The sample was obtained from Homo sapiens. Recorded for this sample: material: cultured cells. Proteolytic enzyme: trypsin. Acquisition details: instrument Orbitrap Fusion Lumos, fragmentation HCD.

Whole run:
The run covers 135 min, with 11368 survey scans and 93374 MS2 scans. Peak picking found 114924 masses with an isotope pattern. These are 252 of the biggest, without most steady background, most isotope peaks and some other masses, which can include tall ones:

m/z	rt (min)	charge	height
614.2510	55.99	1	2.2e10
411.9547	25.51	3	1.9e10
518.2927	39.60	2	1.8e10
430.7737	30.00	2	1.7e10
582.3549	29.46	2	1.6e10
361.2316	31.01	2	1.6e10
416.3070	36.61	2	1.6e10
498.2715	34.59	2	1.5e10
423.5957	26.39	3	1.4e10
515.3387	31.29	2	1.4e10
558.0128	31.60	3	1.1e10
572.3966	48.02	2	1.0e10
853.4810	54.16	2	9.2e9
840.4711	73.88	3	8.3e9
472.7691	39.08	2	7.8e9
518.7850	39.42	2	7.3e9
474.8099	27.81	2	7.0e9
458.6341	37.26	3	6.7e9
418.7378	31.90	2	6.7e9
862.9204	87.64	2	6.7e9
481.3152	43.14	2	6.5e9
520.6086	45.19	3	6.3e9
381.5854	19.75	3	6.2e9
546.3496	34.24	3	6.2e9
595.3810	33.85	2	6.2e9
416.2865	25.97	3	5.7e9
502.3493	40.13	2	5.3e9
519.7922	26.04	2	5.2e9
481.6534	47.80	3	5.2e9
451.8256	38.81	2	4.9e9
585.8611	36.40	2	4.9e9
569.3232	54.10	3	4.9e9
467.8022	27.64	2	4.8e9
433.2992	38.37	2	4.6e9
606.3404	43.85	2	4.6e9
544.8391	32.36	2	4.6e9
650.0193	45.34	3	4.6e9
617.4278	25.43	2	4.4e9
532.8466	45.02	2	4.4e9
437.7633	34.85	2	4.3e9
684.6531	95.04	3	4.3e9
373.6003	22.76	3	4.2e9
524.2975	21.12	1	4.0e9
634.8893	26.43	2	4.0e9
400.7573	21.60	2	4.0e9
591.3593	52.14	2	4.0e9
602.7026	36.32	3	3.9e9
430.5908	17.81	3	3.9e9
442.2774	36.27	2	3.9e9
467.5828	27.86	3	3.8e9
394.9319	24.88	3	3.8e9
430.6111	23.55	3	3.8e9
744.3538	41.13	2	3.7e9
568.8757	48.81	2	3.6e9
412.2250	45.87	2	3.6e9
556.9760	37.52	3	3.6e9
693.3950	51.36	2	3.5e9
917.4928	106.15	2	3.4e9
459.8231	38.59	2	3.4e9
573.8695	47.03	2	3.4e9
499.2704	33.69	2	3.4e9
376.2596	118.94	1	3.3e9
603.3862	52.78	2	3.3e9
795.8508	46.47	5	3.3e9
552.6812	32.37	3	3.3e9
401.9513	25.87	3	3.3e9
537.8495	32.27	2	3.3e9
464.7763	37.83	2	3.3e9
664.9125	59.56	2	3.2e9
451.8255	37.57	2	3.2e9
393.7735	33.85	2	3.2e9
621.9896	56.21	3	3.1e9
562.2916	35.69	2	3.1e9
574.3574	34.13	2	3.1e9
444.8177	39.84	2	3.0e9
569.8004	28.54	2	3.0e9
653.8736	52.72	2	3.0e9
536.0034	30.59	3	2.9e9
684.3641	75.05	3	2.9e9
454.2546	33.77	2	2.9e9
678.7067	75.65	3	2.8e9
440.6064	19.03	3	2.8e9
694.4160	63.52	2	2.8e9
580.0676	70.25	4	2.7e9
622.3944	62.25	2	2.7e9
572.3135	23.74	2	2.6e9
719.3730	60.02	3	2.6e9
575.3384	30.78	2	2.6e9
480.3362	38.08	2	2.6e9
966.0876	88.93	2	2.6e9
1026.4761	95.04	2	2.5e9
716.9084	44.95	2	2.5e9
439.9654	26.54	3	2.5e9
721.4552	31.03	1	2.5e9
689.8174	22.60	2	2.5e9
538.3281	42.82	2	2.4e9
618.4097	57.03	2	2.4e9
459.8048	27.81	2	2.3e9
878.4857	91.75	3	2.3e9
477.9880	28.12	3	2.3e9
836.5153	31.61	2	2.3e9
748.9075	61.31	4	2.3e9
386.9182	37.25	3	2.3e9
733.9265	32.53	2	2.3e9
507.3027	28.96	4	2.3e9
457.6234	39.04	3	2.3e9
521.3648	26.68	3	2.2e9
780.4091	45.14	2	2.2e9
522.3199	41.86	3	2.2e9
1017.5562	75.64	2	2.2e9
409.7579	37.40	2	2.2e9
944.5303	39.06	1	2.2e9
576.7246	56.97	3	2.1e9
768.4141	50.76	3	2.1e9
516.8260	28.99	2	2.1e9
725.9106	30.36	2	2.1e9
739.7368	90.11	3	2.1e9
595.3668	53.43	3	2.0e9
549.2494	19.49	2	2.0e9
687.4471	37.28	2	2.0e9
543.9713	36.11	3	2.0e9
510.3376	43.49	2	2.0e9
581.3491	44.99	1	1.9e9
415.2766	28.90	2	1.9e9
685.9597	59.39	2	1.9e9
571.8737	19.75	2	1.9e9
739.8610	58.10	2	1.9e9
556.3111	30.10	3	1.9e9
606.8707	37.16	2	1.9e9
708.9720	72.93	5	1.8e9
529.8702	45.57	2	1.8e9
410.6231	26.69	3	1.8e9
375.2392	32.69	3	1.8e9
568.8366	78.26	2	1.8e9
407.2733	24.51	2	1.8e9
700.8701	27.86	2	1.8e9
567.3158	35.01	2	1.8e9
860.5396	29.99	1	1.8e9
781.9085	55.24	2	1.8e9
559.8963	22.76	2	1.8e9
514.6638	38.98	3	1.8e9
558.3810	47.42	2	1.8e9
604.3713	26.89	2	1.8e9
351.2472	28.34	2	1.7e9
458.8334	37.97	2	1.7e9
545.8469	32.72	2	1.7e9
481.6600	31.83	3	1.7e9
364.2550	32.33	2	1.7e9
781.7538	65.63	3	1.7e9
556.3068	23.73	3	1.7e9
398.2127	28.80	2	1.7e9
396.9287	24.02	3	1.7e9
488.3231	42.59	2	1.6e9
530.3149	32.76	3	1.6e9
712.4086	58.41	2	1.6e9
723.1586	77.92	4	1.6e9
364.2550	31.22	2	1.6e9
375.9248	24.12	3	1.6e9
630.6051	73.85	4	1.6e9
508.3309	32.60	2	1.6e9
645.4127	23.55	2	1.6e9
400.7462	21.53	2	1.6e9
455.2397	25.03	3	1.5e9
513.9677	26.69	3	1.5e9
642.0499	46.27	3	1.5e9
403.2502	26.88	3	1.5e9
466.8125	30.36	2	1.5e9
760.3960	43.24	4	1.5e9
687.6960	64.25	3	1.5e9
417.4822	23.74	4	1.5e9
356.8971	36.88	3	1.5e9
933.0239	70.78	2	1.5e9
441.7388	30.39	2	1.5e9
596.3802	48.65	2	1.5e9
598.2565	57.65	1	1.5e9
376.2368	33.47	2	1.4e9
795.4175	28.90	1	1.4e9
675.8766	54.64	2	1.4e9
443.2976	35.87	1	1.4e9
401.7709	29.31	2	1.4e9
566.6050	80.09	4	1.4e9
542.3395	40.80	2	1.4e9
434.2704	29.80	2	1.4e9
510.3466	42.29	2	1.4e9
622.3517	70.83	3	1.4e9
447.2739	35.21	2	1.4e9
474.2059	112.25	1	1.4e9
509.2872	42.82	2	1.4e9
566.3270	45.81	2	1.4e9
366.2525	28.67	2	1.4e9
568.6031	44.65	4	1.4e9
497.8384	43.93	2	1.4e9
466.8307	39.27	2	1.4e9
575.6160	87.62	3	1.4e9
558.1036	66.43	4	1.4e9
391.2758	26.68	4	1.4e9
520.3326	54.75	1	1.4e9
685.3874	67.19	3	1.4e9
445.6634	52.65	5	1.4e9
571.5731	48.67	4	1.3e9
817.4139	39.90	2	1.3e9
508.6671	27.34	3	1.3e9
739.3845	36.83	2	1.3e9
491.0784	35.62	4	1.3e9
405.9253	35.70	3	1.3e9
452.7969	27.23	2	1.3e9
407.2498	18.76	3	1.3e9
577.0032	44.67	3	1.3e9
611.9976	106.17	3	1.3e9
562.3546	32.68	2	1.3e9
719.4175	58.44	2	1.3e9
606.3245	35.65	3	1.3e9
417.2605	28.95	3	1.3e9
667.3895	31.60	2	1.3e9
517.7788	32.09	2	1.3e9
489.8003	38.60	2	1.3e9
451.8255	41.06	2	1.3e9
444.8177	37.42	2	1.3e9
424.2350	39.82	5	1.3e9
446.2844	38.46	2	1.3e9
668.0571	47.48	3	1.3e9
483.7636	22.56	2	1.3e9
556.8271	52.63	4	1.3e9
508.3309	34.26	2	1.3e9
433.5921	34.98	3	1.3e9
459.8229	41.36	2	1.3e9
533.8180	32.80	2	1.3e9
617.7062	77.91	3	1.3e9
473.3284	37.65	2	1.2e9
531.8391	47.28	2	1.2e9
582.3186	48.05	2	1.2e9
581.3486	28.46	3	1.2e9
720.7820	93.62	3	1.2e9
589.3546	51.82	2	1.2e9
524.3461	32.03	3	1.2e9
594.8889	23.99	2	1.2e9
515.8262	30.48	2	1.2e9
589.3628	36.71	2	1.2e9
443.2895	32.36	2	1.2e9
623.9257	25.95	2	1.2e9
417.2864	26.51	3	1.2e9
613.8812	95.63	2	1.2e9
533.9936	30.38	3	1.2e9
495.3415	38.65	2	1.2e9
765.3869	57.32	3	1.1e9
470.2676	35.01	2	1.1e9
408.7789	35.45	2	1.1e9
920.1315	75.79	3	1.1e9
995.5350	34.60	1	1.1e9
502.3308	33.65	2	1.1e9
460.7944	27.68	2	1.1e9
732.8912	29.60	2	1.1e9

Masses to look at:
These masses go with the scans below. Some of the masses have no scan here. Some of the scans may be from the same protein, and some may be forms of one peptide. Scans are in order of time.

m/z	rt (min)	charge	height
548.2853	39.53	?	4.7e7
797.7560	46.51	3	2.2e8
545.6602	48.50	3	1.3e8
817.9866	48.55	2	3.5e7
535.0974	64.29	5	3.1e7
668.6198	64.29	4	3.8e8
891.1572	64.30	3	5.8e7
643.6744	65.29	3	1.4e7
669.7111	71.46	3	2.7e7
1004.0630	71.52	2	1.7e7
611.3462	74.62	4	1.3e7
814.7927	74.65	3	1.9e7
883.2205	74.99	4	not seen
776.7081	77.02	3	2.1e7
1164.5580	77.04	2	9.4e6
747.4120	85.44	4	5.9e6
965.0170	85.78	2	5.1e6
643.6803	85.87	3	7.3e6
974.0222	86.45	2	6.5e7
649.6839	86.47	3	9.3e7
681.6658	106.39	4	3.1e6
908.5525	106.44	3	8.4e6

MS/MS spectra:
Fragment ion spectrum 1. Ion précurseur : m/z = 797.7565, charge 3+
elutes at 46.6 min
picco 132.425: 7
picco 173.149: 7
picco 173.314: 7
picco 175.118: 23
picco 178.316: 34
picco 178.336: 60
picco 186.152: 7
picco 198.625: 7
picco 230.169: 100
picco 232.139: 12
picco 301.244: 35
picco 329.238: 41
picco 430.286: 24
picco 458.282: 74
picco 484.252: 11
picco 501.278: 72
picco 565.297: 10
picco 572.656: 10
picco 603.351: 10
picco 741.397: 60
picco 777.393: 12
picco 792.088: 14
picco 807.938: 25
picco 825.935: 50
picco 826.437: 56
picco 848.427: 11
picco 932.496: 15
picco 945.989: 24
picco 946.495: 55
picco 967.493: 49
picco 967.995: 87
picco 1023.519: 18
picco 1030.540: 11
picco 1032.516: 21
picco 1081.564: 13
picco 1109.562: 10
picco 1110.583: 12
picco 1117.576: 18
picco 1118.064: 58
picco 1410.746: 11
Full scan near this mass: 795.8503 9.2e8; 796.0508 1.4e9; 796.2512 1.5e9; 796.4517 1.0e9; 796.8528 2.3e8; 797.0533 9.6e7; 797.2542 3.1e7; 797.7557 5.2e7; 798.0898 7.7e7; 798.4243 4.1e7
Fragment ions:
175.118  y1 +R
232.139  y2 +G
501.278  y5 +PAT
777.393  y7 +FE
848.427  y8 +A
603.351  y9 2+ +K[TMT6plex]
825.935  y14 2+
967.493  y17 2+ +PAD
329.238  b1 +[TMT6plex]-V
458.282  b2 +E
741.397  b5 +PAD
807.938  b12 2+
945.989  b14 2+ +FE
484.252  y5-NH3
301.244  a1
430.286  a2
792.088  precursor-NH3 3+
230.169  whole tag
826.437  y14 2+ isotope
967.995  y17 2+ isotope
First choice: [TMT6plex]-VEPADASGTEK[TMT6plex]AFEPATGR - near certain
From: 4-trimethylaminobutyraldehyde dehydrogenase (ALDH9A1, P49189)

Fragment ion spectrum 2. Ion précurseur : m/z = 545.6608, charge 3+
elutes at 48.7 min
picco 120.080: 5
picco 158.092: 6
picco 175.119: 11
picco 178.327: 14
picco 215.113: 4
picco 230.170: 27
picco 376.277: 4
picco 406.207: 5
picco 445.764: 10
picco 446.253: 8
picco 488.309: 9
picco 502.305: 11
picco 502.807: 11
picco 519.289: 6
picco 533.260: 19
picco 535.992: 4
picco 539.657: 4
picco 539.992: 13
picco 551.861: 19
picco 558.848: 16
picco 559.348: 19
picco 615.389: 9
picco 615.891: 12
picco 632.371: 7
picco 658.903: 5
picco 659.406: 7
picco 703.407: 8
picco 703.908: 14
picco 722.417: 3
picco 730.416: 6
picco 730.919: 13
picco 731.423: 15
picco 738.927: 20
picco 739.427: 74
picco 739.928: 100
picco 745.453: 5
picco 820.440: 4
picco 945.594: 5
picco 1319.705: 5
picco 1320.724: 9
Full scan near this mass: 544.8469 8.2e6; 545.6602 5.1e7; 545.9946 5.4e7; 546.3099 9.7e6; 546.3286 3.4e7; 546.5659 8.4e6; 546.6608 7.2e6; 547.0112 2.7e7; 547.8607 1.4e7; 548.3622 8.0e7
Fragment ions:
175.119  y1 +R
406.207  y4 +SSG
519.289  y5 +L
632.371  y6 +L
745.453  y7 +I
551.861  y8 2+ +K[TMT6plex]
533.260  b3 +[TMT6plex]-GMD
445.764  b4 2+ +K[TMT6plex]
502.305  b5 2+ +I
558.848  b6 2+ +L
615.389  b7 2+ +L
658.903  b8 2+ +S
158.092  y1-NH3
215.113  y2-NH3
722.417  b10-NH3 2+
539.657  precursor-H2O 3+
539.992  precursor-NH3 3+
230.170  whole tag
502.807  b5 2+ isotope
559.348  b6 2+ isotope
615.891  b7 2+ isotope
659.406  b8 2+ isotope
First choice: [TMT6plex]-GMDK[TMT6plex]ILLSSGR - near certain
From: T-complex protein 1 subunit beta (CCT2, P78371)

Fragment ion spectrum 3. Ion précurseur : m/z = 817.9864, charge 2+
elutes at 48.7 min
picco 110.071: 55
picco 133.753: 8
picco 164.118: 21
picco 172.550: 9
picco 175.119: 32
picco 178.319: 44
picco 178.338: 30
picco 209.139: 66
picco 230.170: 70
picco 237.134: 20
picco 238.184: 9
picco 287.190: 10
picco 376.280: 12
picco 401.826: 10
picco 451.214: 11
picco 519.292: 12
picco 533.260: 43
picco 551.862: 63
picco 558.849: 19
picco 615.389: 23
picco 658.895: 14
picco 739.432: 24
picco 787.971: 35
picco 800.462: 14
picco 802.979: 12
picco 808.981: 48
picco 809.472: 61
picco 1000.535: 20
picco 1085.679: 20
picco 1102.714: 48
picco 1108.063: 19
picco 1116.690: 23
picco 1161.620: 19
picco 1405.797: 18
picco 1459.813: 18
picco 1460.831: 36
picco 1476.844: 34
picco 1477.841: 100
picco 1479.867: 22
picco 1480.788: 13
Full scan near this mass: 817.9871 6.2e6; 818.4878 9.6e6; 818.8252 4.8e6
Same neutral mass as scan 2, in a different charge state and at about the same time. Shared peaks include scan 2's b3, b6 2+, b7 2+, b8 2+, y1, y5 and y8 2+.
Fragment ions:
175.119  y1 +R
519.292  y5
1102.714  y8 +K[TMT6plex]IL
551.862  y8 2+
287.190  b1 +[TMT6plex]-G
533.260  b3 +MD
1116.690  b6 +K[TMT6plex]IL
558.849  b6 2+
615.389  b7 2+ +L
658.895  b8 2+ +S
1460.831  b10 +SG
1085.679  y8-NH3
808.981  precursor-H2O 2+
809.472  precursor-NH3 2+
230.170  whole tag
First choice: [TMT6plex]-GMDK[TMT6plex]ILLSSGR - near certain
From: T-complex protein 1 subunit beta (CCT2, P78371)

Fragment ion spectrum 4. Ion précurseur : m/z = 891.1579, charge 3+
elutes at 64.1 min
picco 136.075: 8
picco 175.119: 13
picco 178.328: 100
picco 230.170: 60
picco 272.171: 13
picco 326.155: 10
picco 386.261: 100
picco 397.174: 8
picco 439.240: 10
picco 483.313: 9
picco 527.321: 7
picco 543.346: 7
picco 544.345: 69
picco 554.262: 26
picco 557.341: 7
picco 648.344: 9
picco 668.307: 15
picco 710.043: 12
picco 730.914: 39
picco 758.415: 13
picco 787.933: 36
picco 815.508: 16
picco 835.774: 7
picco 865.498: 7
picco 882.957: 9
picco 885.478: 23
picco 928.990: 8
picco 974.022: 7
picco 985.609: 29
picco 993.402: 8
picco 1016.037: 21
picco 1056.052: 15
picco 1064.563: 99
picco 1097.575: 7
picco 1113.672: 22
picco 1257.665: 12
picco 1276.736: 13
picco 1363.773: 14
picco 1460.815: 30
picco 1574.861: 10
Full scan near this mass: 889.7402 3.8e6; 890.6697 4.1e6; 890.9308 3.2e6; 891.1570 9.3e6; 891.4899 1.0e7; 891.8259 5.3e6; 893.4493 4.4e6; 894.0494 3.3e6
Fragment ions:
175.119  y1 +R
272.171  y2 +P
815.508  y4 +WK[TMT6plex]
985.609  y6 +GI
1113.672  y7 +Q
557.341  y7 2+
1276.736  y8 +Y
1363.773  y9 +S
1460.815  y10 +P
730.914  y10 2+
1574.861  y11 +N
787.933  y11 2+
1016.037  y15 2+
1064.563  y16 2+ +P
710.043  y16 3+
544.345  b2 +WK[TMT6plex]
928.990  b14 2+
1056.052  y16-NH3 2+
527.321  b2-NH3
885.478  precursor-NH3 3+
326.155  int(PPM)
439.240  int(PPMI)
554.262  int(PPMID)
668.307  int(PPMIDN)
136.075  imm. Y
230.170  whole tag
First choice: WK[TMT6plex]PPMIDNPSYQGIWK[TMT6plex]PR - near certain
From: Calnexin (CANX, P27824)

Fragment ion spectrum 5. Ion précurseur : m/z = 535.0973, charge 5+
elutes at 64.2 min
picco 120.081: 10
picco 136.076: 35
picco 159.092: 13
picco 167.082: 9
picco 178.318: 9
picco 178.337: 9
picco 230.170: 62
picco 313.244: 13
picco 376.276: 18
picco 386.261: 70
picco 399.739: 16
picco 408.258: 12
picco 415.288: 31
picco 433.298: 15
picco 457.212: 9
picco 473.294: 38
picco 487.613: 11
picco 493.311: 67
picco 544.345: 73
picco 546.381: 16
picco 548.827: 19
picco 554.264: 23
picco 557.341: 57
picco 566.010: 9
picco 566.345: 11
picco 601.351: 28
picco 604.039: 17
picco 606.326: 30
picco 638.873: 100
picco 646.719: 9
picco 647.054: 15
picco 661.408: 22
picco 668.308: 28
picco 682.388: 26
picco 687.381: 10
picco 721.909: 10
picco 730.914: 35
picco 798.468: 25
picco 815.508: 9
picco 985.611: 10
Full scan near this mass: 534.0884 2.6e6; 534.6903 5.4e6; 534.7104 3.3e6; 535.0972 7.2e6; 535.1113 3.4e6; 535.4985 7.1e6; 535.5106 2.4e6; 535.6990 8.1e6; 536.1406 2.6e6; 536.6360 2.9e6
The same neutral mass as scan 4, at another charge and at about the same time. The peaks in common include that scan's b2, y4, y6, y7 2+ and y10 2+.
Fragment ions:
815.508  y4
408.258  y4 2+
985.611  y6 +GI
493.311  y6 2+
557.341  y7 2+ +Q
638.873  y8 2+ +Y
682.388  y9 2+ +S
730.914  y10 2+ +P
487.613  y10 3+
544.345  b2 +WK[TMT6plex]
606.326  b8 2+
548.827  y7-NH3 2+
721.909  y10-H2O 2+
457.212  int(PMID)
554.264  int(PPMID)
668.308  int(PPMIDN)
136.076  imm. Y
159.092  imm. W
230.170  whole tag
First choice: WK[TMT6plex]PPMIDNPSYQGIWK[TMT6plex]PR - very likely
From: Calnexin (CANX, P27824)

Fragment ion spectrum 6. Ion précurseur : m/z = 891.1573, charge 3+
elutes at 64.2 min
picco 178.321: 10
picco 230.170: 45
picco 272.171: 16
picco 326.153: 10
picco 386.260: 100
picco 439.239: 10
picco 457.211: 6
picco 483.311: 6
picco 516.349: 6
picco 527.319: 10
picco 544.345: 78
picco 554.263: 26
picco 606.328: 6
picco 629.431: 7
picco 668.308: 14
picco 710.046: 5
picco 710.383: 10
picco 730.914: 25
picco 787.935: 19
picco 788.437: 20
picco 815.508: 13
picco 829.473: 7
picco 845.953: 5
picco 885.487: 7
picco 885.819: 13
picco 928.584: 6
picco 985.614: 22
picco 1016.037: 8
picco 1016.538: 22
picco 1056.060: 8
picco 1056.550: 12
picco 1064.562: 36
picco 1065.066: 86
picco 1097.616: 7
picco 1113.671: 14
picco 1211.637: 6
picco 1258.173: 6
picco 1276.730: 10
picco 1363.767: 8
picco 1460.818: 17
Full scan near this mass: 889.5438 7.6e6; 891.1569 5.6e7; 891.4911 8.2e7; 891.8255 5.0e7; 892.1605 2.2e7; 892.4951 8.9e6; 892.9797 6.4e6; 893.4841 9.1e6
Same neutral mass as scan 5, in a different charge state and at about the same time. Recurring here: scan 5's b2, b8 2+, y4, y6 and y10 2+.
Fragment ions:
272.171  y2 +PR
629.431  y3 +K[TMT6plex]
815.508  y4 +W
928.584  y5 +I
985.614  y6 +G
1113.671  y7 +Q
1276.730  y8 +Y
1363.767  y9 +S
1460.818  y10 +P
730.914  y10 2+
787.935  y11 2+ +N
1016.037  y15 2+
1064.562  y16 2+ +P
710.046  y16 3+
544.345  b2 +WK[TMT6plex]
1211.637  b8
606.328  b8 2+
1056.060  y16-NH3 2+
527.319  b2-NH3
516.349  a2
885.487  precursor-NH3 3+
326.153  int(PPM)
439.239  int(PPMI)
457.211  int(PMID)
554.263  int(PPMID)
668.308  int(PPMIDN)
230.170  whole tag
710.383  y16 3+ isotope
788.437  y11 2+ isotope
885.819  precursor-NH3 3+ isotope
1065.066  y16 2+ isotope
First choice: WK[TMT6plex]PPMIDNPSYQGIWK[TMT6plex]PR - near certain
From: Calnexin (CANX, P27824)

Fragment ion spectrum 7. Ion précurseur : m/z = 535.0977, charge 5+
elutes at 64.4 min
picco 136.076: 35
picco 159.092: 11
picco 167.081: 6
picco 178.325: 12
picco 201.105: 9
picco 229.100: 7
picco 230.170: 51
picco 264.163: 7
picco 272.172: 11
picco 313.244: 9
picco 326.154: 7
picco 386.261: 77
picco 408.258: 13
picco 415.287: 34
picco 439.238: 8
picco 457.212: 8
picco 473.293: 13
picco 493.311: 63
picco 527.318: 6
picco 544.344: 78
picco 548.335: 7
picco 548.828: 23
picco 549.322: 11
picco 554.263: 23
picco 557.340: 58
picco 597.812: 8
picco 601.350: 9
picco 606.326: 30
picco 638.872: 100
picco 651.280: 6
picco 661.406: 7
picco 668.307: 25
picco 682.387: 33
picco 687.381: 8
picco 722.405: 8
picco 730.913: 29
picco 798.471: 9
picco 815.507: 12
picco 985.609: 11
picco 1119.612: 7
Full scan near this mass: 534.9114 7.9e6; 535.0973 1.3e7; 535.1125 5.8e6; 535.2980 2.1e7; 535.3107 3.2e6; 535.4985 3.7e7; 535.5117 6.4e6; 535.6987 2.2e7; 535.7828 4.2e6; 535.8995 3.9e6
The same neutral mass as scan 4, at another charge and at about the same time. The peaks in common include scan 4's b2, y2, y4, y6, y7 2+ and y10 2+.
Fragment ions:
272.172  y2 +PR
815.507  y4 +WK[TMT6plex]
408.258  y4 2+
985.609  y6 +GI
493.311  y6 2+
557.340  y7 2+ +Q
638.872  y8 2+ +Y
682.387  y9 2+ +S
730.913  y10 2+ +P
544.344  b2 +WK[TMT6plex]
606.326  b8 2+
548.828  y7-NH3 2+
722.405  y10-NH3 2+
527.318  b2-NH3
264.163  b2-NH3 2+
597.812  b8-NH3 2+
201.105  int(PM-CO)
229.100  int(PM)
326.154  int(PPM)
439.238  int(PPMI)
457.212  int(PMID)
554.263  int(PPMID)
668.307  int(PPMIDN)
136.076  imm. Y
159.092  imm. W
230.170  whole tag
First choice: WK[TMT6plex]PPMIDNPSYQGIWK[TMT6plex]PR - very likely
From: Calnexin (CANX, P27824)

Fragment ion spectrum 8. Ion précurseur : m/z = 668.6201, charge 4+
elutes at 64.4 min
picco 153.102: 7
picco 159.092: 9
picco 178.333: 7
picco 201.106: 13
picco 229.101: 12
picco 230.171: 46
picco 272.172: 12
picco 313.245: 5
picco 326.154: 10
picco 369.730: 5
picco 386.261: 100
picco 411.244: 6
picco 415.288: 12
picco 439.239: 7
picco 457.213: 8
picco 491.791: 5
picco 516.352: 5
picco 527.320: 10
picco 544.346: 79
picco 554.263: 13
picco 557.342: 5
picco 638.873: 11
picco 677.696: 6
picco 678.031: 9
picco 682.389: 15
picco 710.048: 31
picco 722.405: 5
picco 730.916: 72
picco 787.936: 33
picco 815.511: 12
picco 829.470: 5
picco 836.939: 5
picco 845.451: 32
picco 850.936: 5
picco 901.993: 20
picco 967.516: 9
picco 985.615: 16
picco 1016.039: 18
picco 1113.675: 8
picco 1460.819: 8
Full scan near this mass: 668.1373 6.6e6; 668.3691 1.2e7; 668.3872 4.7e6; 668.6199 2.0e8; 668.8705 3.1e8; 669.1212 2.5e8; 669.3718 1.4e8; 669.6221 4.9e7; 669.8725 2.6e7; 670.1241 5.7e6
Same neutral mass as scan 4, in a different charge state and at about the same time. Recurring here: that scan's y6, y7, y7 2+, y10, y10 2+, y11 2+, y15 2+ and y16 3+.
Fragment ions:
272.172  y2 +PR
815.511  y4 +WK[TMT6plex]
985.615  y6 +GI
1113.675  y7 +Q
557.342  y7 2+
638.873  y8 2+ +Y
682.389  y9 2+ +S
1460.819  y10 +P
730.916  y10 2+
787.936  y11 2+ +N
845.451  y12 2+ +D
901.993  y13 2+ +I
967.516  y14 2+ +M
1016.039  y15 2+ +P
677.696  y15 3+
710.048  y16 3+ +P
544.346  b2 +WK[TMT6plex]
369.730  b4 2+ +PP
491.791  b6 2+ +MI
722.405  y10-NH3 2+
836.939  y12-NH3 2+
527.320  b2-NH3
516.352  a2
201.106  int(PM-CO)
229.101  int(PM)
326.154  int(PPM)
439.239  int(PPMI)
457.213  int(PMID)
554.263  int(PPMID)
159.092  imm. W
230.171  whole tag
678.031  y15 3+ isotope
First choice: WK[TMT6plex]PPMIDNPSYQGIWK[TMT6plex]PR - near certain
From: Calnexin (CANX, P27824)

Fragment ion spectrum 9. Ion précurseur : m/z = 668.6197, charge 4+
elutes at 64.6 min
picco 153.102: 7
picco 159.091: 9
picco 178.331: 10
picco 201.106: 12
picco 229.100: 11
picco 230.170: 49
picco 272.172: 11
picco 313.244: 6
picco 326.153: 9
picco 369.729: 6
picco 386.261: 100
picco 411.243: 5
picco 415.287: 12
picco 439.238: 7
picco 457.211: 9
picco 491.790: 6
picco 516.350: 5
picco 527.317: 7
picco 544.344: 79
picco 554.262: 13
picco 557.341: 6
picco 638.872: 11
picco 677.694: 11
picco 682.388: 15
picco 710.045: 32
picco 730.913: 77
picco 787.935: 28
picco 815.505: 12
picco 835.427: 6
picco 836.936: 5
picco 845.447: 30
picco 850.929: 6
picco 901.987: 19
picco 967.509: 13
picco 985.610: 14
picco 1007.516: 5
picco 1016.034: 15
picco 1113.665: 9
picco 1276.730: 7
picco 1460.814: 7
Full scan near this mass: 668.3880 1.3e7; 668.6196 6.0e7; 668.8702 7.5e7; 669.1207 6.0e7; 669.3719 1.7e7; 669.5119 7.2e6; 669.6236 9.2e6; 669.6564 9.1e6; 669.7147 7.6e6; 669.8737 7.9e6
Same neutral mass as scan 6, at another charge and at about the same time. The peaks in common include that scan's y6, y7, y8, y10, y10 2+, y11 2+, y15 2+ and y16 3+.
Fragment ions:
272.172  y2 +PR
815.505  y4 +WK[TMT6plex]
985.610  y6 +GI
1113.665  y7 +Q
557.341  y7 2+
1276.730  y8 +Y
638.872  y8 2+
682.388  y9 2+ +S
1460.814  y10 +P
730.913  y10 2+
787.935  y11 2+ +N
845.447  y12 2+ +D
901.987  y13 2+ +I
967.509  y14 2+ +M
1016.034  y15 2+ +P
677.694  y15 3+
710.045  y16 3+ +P
544.344  b2 +WK[TMT6plex]
369.729  b4 2+ +PP
491.790  b6 2+ +MI
836.936  y12-NH3 2+
1007.516  y15-NH3 2+
527.317  b2-NH3
516.350  a2
201.106  int(PM-CO)
229.100  int(PM)
326.153  int(PPM)
439.238  int(PPMI)
457.211  int(PMID)
554.262  int(PPMID)
159.091  imm. W
230.170  whole tag
First choice: WK[TMT6plex]PPMIDNPSYQGIWK[TMT6plex]PR - near certain
From: Calnexin (CANX, P27824)

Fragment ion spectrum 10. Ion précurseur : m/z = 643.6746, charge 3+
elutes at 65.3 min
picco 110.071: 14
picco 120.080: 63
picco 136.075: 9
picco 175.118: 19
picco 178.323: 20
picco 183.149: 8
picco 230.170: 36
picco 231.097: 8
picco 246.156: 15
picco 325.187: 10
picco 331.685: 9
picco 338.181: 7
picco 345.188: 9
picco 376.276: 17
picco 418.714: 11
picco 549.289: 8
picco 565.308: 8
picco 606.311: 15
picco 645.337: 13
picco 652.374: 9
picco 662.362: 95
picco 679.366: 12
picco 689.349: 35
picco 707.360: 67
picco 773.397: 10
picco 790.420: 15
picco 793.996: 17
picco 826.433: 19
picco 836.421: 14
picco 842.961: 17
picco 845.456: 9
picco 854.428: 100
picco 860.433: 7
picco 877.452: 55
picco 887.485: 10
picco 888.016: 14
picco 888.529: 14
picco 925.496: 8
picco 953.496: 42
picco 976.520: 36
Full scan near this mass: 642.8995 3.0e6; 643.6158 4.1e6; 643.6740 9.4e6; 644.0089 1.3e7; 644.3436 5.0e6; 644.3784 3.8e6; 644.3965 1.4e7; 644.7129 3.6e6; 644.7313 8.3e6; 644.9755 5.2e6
Fragment ions:
175.118  y1 +R
338.181  y2 +Y
565.308  y4 +LN
662.362  y5 +P
331.685  y5 2+
790.420  y6 +Q
877.452  y7 +S
976.520  y8 +V
549.289  b3 +[TMT6plex]-MST
606.311  b4 +G
707.360  b5 +T
854.428  b6 +F
953.496  b7 +V
645.337  y5-NH3
773.397  y6-NH3
860.433  y7-NH3
689.349  b5-H2O
836.421  b6-H2O
679.366  a5
826.433  a6
925.496  a7
325.187  int(PLN)
120.080  imm. F
136.075  imm. Y
230.170  whole tag
First choice: [TMT6plex]-MSTGTFVVSQPLNYR - near certain
From: 4-trimethylaminobutyraldehyde dehydrogenase (ALDH9A1, P49189)

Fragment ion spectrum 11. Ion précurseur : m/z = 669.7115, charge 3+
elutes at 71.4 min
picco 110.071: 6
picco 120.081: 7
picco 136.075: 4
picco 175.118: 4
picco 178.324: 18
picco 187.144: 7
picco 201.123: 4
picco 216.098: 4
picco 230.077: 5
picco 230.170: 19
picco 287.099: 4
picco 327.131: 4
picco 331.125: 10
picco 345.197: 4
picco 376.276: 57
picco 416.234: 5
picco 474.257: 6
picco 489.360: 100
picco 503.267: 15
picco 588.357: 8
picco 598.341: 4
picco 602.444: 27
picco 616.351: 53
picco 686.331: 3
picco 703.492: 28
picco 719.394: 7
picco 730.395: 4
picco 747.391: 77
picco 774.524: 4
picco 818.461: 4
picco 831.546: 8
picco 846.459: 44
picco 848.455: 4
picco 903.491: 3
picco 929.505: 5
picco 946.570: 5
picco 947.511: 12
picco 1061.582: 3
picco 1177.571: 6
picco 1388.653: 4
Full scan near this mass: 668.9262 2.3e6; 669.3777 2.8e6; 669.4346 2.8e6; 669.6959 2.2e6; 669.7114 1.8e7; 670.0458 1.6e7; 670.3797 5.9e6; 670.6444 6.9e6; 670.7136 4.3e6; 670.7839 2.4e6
Fragment ions:
376.276  y1 +K[TMT6plex]
489.360  y2 +L
602.444  y3 +I
703.492  y4 +T
774.524  y5 +A
831.546  y6 +G
946.570  y7 +D
345.197  b1 +[TMT6plex]-D
416.234  b2 +A
503.267  b3 +S
616.351  b4 +L
747.391  b5 +M
846.459  b6 +V
947.511  b7 +T
598.341  b4-H2O
929.505  b7-H2O
1388.653  b12-NH3
588.357  a4
719.394  a5
818.461  a6
201.123  int(SL)
216.098  int(TN)
230.077  int(ND)
287.099  int(NDG)
331.125  int(TND)
230.170  whole tag
First choice: [TMT6plex]-DASLMVTNDGATILK[TMT6plex] - near certain
From: T-complex protein 1 subunit beta (CCT2, P78371)

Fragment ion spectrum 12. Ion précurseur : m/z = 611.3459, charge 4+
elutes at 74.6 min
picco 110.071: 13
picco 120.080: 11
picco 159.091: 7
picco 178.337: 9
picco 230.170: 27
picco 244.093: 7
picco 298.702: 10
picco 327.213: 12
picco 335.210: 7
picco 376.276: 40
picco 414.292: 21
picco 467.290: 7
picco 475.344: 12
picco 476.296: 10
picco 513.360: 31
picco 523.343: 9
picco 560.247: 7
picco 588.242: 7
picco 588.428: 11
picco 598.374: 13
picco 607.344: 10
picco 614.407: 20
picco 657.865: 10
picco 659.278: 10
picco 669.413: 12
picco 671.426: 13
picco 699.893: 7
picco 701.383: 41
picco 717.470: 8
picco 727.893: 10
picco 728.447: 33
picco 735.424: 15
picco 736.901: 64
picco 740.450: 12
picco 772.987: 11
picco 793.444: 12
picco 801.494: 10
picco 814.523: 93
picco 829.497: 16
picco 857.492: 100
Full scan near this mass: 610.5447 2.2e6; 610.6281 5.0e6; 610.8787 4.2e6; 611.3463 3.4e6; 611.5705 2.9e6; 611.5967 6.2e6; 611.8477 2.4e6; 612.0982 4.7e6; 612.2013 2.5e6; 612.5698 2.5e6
Fragment ions:
376.276  y1 +K[TMT6plex]
475.344  y2 +V
588.428  y3 +L
717.470  y4 +E
814.523  y5 +P
476.296  y6 2+ +H
607.344  y8 2+ +FD
657.865  y9 2+ +T
701.383  y10 2+ +S
736.901  y11 2+ +A
793.444  y12 2+ +I
414.292  b2 +[TMT6plex]-AL
513.360  b3 +V
614.407  b4 +T
671.426  b5 +G
728.447  b6 +G
857.492  b7 +E
467.290  y6-H2O 2+
727.893  y11-H2O 2+
829.497  a7
244.093  int(GGE)
110.071  imm. H
120.080  imm. F
230.170  whole tag
First choice: [TMT6plex]-ALVTGGEIASTFDHPELVK[TMT6plex] - near certain
From: T-complex protein 1 subunit beta (CCT2, P78371)

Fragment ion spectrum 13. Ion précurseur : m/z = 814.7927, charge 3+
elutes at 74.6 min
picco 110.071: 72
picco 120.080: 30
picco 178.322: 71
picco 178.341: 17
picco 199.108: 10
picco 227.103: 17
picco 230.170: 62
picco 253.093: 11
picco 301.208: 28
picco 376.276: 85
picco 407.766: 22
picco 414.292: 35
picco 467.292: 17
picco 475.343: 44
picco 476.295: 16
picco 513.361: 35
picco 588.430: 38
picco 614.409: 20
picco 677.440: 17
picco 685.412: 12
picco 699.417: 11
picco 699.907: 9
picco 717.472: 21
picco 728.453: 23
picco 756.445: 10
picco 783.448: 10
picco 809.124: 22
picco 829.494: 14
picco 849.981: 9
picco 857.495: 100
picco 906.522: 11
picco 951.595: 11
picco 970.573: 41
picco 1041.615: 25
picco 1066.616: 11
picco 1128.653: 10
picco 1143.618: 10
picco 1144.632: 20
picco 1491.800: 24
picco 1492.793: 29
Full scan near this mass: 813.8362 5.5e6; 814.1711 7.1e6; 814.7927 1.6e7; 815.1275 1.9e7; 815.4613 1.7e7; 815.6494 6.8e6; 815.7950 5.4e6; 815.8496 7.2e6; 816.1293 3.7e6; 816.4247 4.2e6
Same neutral mass as scan 12, in a different charge state and at about the same time. The peaks in common include that scan's b4, b6, b7, y1, y2, y3, y4 and y6 2+.
Fragment ions:
376.276  y1 +K[TMT6plex]
475.343  y2 +V
588.430  y3 +L
717.472  y4 +E
407.766  y5 2+ +P
476.295  y6 2+ +H
1066.616  y7 +D
301.208  b1 +[TMT6plex]-A
414.292  b2 +L
513.361  b3 +V
614.409  b4 +T
728.453  b6 +GG
857.495  b7 +E
970.573  b8 +I
1041.615  b9 +A
1128.653  b10 +S
1491.800  b13 +TFD
467.292  y6-H2O 2+
829.494  a7
809.124  precursor-NH3 3+
199.108  int(PE-CO)
227.103  int(PE)
253.093  int(DH)
110.071  imm. H
120.080  imm. F
230.170  whole tag
1492.793  b13 isotope
First choice: [TMT6plex]-ALVTGGEIASTFDHPELVK[TMT6plex] - near certain
From: T-complex protein 1 subunit beta (CCT2, P78371)

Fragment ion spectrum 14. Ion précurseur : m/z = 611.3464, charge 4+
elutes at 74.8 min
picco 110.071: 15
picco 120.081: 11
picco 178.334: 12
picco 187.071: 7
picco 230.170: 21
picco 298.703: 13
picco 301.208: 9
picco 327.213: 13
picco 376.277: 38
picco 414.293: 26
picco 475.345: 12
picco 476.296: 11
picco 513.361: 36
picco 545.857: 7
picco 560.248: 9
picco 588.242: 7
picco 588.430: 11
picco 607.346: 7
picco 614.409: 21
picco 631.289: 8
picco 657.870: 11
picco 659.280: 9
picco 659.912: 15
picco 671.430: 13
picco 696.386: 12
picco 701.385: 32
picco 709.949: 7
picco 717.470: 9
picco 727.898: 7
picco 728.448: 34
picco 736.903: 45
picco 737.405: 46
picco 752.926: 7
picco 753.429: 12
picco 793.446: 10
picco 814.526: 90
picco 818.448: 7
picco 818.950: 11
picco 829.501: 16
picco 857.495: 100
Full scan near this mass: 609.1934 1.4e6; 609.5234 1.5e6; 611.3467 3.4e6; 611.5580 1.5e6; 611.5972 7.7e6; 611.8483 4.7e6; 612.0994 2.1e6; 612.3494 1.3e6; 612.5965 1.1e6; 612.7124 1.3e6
Same neutral mass as scan 13, at another charge and at about the same time. The peaks in common include scan 13's b4, b6, b7, y1, y2, y3, y4 and y6 2+.
Fragment ions:
376.277  y1 +K[TMT6plex]
475.345  y2 +V
588.430  y3 +L
717.470  y4 +E
814.526  y5 +P
476.296  y6 2+ +H
607.346  y8 2+ +FD
657.870  y9 2+ +T
701.385  y10 2+ +S
736.903  y11 2+ +A
793.446  y12 2+ +I
301.208  b1 +[TMT6plex]-A
414.293  b2 +L
513.361  b3 +V
614.409  b4 +T
671.430  b5 +G
728.448  b6 +G
857.495  b7 +E
727.898  y11-H2O 2+
829.501  a7
187.071  int(GE)
110.071  imm. H
120.081  imm. F
230.170  whole tag
737.405  y11 2+ isotope
First choice: [TMT6plex]-ALVTGGEIASTFDHPELVK[TMT6plex] - near certain
From: T-complex protein 1 subunit beta (CCT2, P78371)

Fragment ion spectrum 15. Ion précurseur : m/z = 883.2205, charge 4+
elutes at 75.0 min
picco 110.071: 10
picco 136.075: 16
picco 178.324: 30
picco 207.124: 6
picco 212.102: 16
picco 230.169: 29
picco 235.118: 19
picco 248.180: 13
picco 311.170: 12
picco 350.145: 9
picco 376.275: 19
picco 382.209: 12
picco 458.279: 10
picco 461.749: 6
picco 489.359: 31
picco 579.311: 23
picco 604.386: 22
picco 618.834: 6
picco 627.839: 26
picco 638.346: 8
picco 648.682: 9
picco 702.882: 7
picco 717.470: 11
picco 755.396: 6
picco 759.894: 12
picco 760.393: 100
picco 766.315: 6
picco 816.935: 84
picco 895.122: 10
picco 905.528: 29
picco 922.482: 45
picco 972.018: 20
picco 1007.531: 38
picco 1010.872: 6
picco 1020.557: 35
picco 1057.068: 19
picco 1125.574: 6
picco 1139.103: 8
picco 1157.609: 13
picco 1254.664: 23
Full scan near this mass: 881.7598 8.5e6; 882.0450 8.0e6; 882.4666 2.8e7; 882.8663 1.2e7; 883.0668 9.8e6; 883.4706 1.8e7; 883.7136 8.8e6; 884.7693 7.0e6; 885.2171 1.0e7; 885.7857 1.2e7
Fragment ions:
376.275  y1 +K[TMT6plex]
489.359  y2 +L
604.386  y3 +D
717.470  y4 +I
905.528  y6 +GM
1020.557  y7 +N[Deamidated]
1157.609  y8 +H
579.311  y8 2+
1254.664  y9 +P
627.839  y9 2+
458.279  b2 +[TMT6plex]-ID
702.882  b8 2+
760.393  b9 2+ +D
816.935  b10 2+ +I
922.482  b12 2+ +PN
972.018  b13 2+ +V
1007.531  b14 2+ +A
1057.068  b15 2+ +V
618.834  y9-H2O 2+
207.124  int(PH-CO)
212.102  int(PN)
235.118  int(PH)
311.170  int(PNV)
350.145  int(PHN[Deamidated])
382.209  int(PNVA)
110.071  imm. H
136.075  imm. Y
230.169  whole tag
First choice: [TMT6plex]-IDC[Carbamidomethyl]VSK[TMT6plex]NEDIPNVAVYPHN[Deamidated]GMIDLK[TMT6plex] - near certain
From: Sodium/potassium-transporting ATPase subunit beta-3 (ATP1B3, P54709)

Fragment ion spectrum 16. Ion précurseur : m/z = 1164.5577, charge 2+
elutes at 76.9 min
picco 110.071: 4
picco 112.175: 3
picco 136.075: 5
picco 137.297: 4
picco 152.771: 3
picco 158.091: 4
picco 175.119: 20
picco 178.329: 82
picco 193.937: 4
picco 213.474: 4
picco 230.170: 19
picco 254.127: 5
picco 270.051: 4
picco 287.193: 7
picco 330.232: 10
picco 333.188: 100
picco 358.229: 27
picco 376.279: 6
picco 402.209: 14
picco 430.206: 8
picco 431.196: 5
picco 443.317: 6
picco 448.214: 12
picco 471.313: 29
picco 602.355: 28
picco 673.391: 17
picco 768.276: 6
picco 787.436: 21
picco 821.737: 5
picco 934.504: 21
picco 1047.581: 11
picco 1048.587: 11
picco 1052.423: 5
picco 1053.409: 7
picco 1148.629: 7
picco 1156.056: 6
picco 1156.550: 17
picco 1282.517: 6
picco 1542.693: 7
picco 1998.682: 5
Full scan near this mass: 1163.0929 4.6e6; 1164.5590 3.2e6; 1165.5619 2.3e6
Fragment ions:
175.119  y1 +R
333.188  y3 +GT
448.214  y4 +N[Deamidated]
768.276  y6 +C[Carbamidomethyl]C[Carbamidomethyl]
1052.423  y9 +GQV
287.193  b1 +[TMT6plex]-G
358.229  b2 +A
471.313  b3 +L
602.355  b4 +M
673.391  b5 +A
787.436  b6 +N
934.504  b7 +F
1047.581  b8 +L
1148.629  b9 +T
158.091  y1-NH3
430.206  y4-H2O
330.232  a2
443.317  a3
1156.056  precursor-NH3 2+
230.170  whole tag
1048.587  b8 isotope
First choice: [TMT6plex]-GALMANFLTQGQVC[Carbamidomethyl]C[Carbamidomethyl]N[Deamidated]GTR - near certain
From: 4-trimethylaminobutyraldehyde dehydrogenase (ALDH9A1, P49189)

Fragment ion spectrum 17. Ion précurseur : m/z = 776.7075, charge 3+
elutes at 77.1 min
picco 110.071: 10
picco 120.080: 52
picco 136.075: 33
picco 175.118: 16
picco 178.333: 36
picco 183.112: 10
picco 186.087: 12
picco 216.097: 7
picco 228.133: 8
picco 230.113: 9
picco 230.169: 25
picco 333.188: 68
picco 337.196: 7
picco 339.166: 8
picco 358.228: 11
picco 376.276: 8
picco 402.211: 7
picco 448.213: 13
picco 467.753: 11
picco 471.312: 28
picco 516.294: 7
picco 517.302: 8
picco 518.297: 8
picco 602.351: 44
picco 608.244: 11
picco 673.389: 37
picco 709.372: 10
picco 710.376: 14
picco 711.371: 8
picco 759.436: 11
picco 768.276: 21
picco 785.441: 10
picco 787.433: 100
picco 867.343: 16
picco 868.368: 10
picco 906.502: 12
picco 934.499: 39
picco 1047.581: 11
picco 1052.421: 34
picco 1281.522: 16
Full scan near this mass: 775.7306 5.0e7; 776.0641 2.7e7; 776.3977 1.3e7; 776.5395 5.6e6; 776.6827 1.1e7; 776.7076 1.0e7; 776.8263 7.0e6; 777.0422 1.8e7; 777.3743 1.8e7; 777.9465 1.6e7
The same neutral mass as scan 16, in a different charge state and at about the same time. Shared peaks include scan 16's b6, b7, b8, y1, y3, y4, y6 and y9.
Fragment ions:
175.118  y1 +R
333.188  y3 +GT
448.213  y4 +N[Deamidated]
608.244  y5 +C[Carbamidomethyl]
768.276  y6 +C[Carbamidomethyl]
867.343  y7 +V
1052.421  y9 +GQ
1281.522  y11 +TQ
358.228  b2 +[TMT6plex]-GA
471.312  b3 +L
602.351  b4 +M
673.389  b5 +A
787.433  b6 +N
934.499  b7 +F
1047.581  b8 +L
216.097  y4-NH3 2+
759.436  a6
906.502  a7
186.087  int(AN)
228.133  int(QV)
230.113  int(TQ)
120.080  imm. F
230.169  whole tag
First choice: [TMT6plex]-GALMANFLTQGQVC[Carbamidomethyl]C[Carbamidomethyl]N[Deamidated]GTR - near certain
From: 4-trimethylaminobutyraldehyde dehydrogenase (ALDH9A1, P49189)

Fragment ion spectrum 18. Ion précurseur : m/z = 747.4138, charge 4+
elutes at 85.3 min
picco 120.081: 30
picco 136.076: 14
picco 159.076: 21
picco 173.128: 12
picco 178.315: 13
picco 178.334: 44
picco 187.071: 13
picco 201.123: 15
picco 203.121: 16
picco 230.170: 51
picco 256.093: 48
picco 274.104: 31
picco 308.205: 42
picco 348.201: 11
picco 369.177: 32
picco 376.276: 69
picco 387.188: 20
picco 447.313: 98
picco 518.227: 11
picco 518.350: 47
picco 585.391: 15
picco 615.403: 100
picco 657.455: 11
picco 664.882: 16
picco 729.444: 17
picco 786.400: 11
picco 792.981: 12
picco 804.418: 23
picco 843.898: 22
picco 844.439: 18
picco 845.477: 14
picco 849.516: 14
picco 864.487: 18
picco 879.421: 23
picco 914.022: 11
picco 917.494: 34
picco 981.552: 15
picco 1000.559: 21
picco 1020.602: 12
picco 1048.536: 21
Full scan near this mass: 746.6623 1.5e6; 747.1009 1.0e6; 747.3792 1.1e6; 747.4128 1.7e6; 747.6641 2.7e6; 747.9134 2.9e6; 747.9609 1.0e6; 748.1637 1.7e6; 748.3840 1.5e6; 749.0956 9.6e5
Fragment ions:
376.276  y1 +K[TMT6plex]
447.313  y2 +A
518.350  y3 +A
615.403  y4 +P
308.205  y4 2+
729.444  y5 +N
1000.559  y8 +GVD
792.981  y11 2+ +K[TMT6plex]NI
849.516  y12 2+ +L
187.071  b2 +DA
274.104  b3 +S
387.188  b4 +L
518.227  b5 +M
256.093  b3-H2O
369.177  b4-H2O
159.076  a2
173.128  int(SL-CO)
201.123  int(SL)
585.391  int(LK[TMT6plex]N)
230.170  whole tag
First choice: DASLMVTNDGATILK[TMT6plex]NIGVDNPAAK[TMT6plex] - near certain
From: T-complex protein 1 subunit beta (CCT2, P78371)

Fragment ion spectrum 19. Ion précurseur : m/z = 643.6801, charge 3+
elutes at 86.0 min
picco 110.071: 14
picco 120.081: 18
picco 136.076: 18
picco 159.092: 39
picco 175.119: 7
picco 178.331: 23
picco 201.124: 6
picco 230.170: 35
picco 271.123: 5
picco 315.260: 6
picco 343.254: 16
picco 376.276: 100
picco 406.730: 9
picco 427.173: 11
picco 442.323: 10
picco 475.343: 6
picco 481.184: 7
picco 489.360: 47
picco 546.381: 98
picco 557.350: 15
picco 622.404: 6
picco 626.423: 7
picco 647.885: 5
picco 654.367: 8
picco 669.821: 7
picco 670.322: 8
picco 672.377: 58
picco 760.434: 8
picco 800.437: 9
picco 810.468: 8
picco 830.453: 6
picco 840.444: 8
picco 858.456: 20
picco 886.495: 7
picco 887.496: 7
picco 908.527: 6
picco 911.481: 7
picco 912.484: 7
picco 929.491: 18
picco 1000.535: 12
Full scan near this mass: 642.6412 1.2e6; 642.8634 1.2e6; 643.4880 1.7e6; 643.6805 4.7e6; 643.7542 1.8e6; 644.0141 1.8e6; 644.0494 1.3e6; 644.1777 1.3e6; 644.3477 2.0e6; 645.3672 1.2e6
Fragment ions:
376.276  y1 +K[TMT6plex]
489.360  y2 +L
546.381  y3 +G
886.495  y6 +D[Dehydrated]GW
1000.535  y7 +N
343.254  b1 +[TMT6plex]-I
442.323  b2 +V
557.350  b3 +D
672.377  b4 +D
858.456  b5 +W
929.491  b6 +A
654.367  b4-H2O
840.444  b5-H2O
911.481  b6-H2O
315.260  a1
159.092  imm. W
230.170  whole tag
887.496  y6 isotope
912.484  b6-H2O isotope
First choice: [TMT6plex]-IVDDWAND[Dehydrated]GWGLK[TMT6plex] - very likely
From: Calnexin (CANX, P27824)

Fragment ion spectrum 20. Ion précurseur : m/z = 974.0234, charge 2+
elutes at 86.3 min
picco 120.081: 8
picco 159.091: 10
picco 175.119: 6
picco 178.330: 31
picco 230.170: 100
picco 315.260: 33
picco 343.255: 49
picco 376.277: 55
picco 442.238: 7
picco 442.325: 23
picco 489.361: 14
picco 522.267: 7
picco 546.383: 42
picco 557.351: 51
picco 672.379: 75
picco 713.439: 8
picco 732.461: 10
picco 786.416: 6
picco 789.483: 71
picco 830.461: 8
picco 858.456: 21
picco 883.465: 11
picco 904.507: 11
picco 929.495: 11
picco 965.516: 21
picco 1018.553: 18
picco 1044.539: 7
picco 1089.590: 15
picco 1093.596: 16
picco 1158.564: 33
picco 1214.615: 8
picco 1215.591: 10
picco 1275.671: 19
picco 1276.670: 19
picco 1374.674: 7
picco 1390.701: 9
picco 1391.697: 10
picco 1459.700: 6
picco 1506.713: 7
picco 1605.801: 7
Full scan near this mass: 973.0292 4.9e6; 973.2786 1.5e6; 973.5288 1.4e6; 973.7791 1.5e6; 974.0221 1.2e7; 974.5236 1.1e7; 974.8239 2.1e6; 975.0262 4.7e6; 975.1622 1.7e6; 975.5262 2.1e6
Against scan 19, the neutral mass is about 18.01 Da heavier. The peaks in common include that scan's b2, b3, b4, b5, b6, y1, y2 and y3. Shifted by that mass: scan 19's y6 to 904.507, y7 to 1018.553.
Fragment ions:
376.277  y1 +K[TMT6plex]
489.361  y2 +L
546.383  y3 +G
732.461  y4 +W
789.483  y5 +G
904.507  y6 +D
1018.553  y7 +N
1089.590  y8 +A
1275.671  y9 +W
1390.701  y10 +D
343.255  b1 +[TMT6plex]-I
442.325  b2 +V
557.351  b3 +D
672.379  b4 +D
858.456  b5 +W
929.495  b6 +A
1158.564  b8 +ND
1215.591  b9 +G
315.260  a1
830.461  a5
965.516  precursor-NH3 2+
159.091  imm. W
230.170  whole tag
1276.670  y9 isotope
1391.697  y10 isotope
First choice: [TMT6plex]-IVDDWANDGWGLK[TMT6plex] - near certain
From: Calnexin (CANX, P27824)

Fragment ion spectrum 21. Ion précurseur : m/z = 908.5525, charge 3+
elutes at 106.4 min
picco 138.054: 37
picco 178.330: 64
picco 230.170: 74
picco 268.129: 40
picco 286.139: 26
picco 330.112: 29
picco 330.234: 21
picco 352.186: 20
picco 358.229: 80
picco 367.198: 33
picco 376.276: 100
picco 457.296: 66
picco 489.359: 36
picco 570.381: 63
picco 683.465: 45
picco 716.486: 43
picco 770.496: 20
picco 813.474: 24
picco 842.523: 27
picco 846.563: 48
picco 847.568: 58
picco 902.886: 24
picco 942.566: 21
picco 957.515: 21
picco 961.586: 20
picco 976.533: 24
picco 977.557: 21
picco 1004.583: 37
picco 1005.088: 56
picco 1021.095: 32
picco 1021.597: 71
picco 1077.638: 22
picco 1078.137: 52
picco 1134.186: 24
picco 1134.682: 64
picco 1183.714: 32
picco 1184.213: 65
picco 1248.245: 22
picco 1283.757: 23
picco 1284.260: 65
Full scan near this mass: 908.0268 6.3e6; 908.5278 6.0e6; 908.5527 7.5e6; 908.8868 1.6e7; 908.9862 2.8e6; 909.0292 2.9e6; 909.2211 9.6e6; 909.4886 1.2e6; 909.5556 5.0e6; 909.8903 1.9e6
Fragment ions:
376.276  y1 +K[TMT6plex]
489.359  y2 +I
716.486  y4 +NI
1021.095  y17 2+
1077.638  y18 2+ +L
1134.186  y19 2+ +L
1183.714  y20 2+ +V
358.229  b1 +[TMT6plex]-Q
457.296  b2 +V
570.381  b3 +L
683.465  b4 +L
770.496  b5 +S
1004.583  b17 2+
330.234  a1
230.170  whole tag
1005.088  b17 2+ isotope
1021.597  y17 2+ isotope
1078.137  y18 2+ isotope
1184.213  y20 2+ isotope
First choice: [TMT6plex]-QVLLSAAEAAEVILRVDNIIK[TMT6plex] - very likely
From: T-complex protein 1 subunit beta (CCT2, P78371)

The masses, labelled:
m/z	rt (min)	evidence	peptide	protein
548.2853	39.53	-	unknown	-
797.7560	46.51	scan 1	[TMT6plex]-VEPADASGTEK[TMT6plex]AFEPATGR	ALDH9A1
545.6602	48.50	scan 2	[TMT6plex]-GMDK[TMT6plex]ILLSSGR	CCT2
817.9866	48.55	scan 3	[TMT6plex]-GMDK[TMT6plex]ILLSSGR	CCT2
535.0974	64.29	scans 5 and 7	WK[TMT6plex]PPMIDNPSYQGIWK[TMT6plex]PR	CANX
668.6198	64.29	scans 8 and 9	WK[TMT6plex]PPMIDNPSYQGIWK[TMT6plex]PR	CANX
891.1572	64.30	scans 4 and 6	WK[TMT6plex]PPMIDNPSYQGIWK[TMT6plex]PR	CANX
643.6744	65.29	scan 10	[TMT6plex]-MSTGTFVVSQPLNYR	ALDH9A1
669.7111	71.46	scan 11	[TMT6plex]-DASLMVTNDGATILK[TMT6plex]	CCT2
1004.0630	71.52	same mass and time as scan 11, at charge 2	[TMT6plex]-DASLMVTNDGATILK[TMT6plex]	CCT2
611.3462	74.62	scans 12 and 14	[TMT6plex]-ALVTGGEIASTFDHPELVK[TMT6plex]	CCT2
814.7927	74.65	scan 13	[TMT6plex]-ALVTGGEIASTFDHPELVK[TMT6plex]	CCT2
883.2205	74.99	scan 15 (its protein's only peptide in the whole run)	[TMT6plex]-IDC[Carbamidomethyl]VSK[TMT6plex]NEDIPNVAVYPHN[Deamidated]GMIDLK[TMT6plex]	ATP1B3 (rests on one peptide)
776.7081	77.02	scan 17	[TMT6plex]-GALMANFLTQGQVC[Carbamidomethyl]C[Carbamidomethyl]N[Deamidated]GTR	ALDH9A1
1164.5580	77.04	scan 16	[TMT6plex]-GALMANFLTQGQVC[Carbamidomethyl]C[Carbamidomethyl]N[Deamidated]GTR	ALDH9A1
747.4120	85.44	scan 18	DASLMVTNDGATILK[TMT6plex]NIGVDNPAAK[TMT6plex]	CCT2
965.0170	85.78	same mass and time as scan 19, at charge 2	[TMT6plex]-IVDDWAND[Dehydrated]GWGLK[TMT6plex]	CANX
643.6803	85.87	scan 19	[TMT6plex]-IVDDWAND[Dehydrated]GWGLK[TMT6plex]	CANX
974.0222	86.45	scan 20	[TMT6plex]-IVDDWANDGWGLK[TMT6plex]	CANX
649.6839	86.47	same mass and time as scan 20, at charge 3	[TMT6plex]-IVDDWANDGWGLK[TMT6plex]	CANX
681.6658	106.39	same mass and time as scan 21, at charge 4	[TMT6plex]-QVLLSAAEAAEVILRVDNIIK[TMT6plex]	CCT2
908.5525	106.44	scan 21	[TMT6plex]-QVLLSAAEAAEVILRVDNIIK[TMT6plex]	CCT2

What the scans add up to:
- Scans 1, 10, 16 and 17: 3 peptides of 4-trimethylaminobutyraldehyde dehydrogenase (ALDH9A1, P49189). These scans cover residues 1-15, 20-38 and 275-293 of its 494 residues.
- Scans 2, 3, 11, 12, 13, 14, 18 and 21: 5 peptides of T-complex protein 1 subunit beta (CCT2, P78371). These scans cover residues 47-82, 324-342 and 502-522 of its 535 residues.
- Scans 4, 5, 6, 7, 8, 9, 19 and 20: 2 peptides of Calnexin (CANX, P27824). These scans cover residues 383-400 and 446-458 of its 592 residues.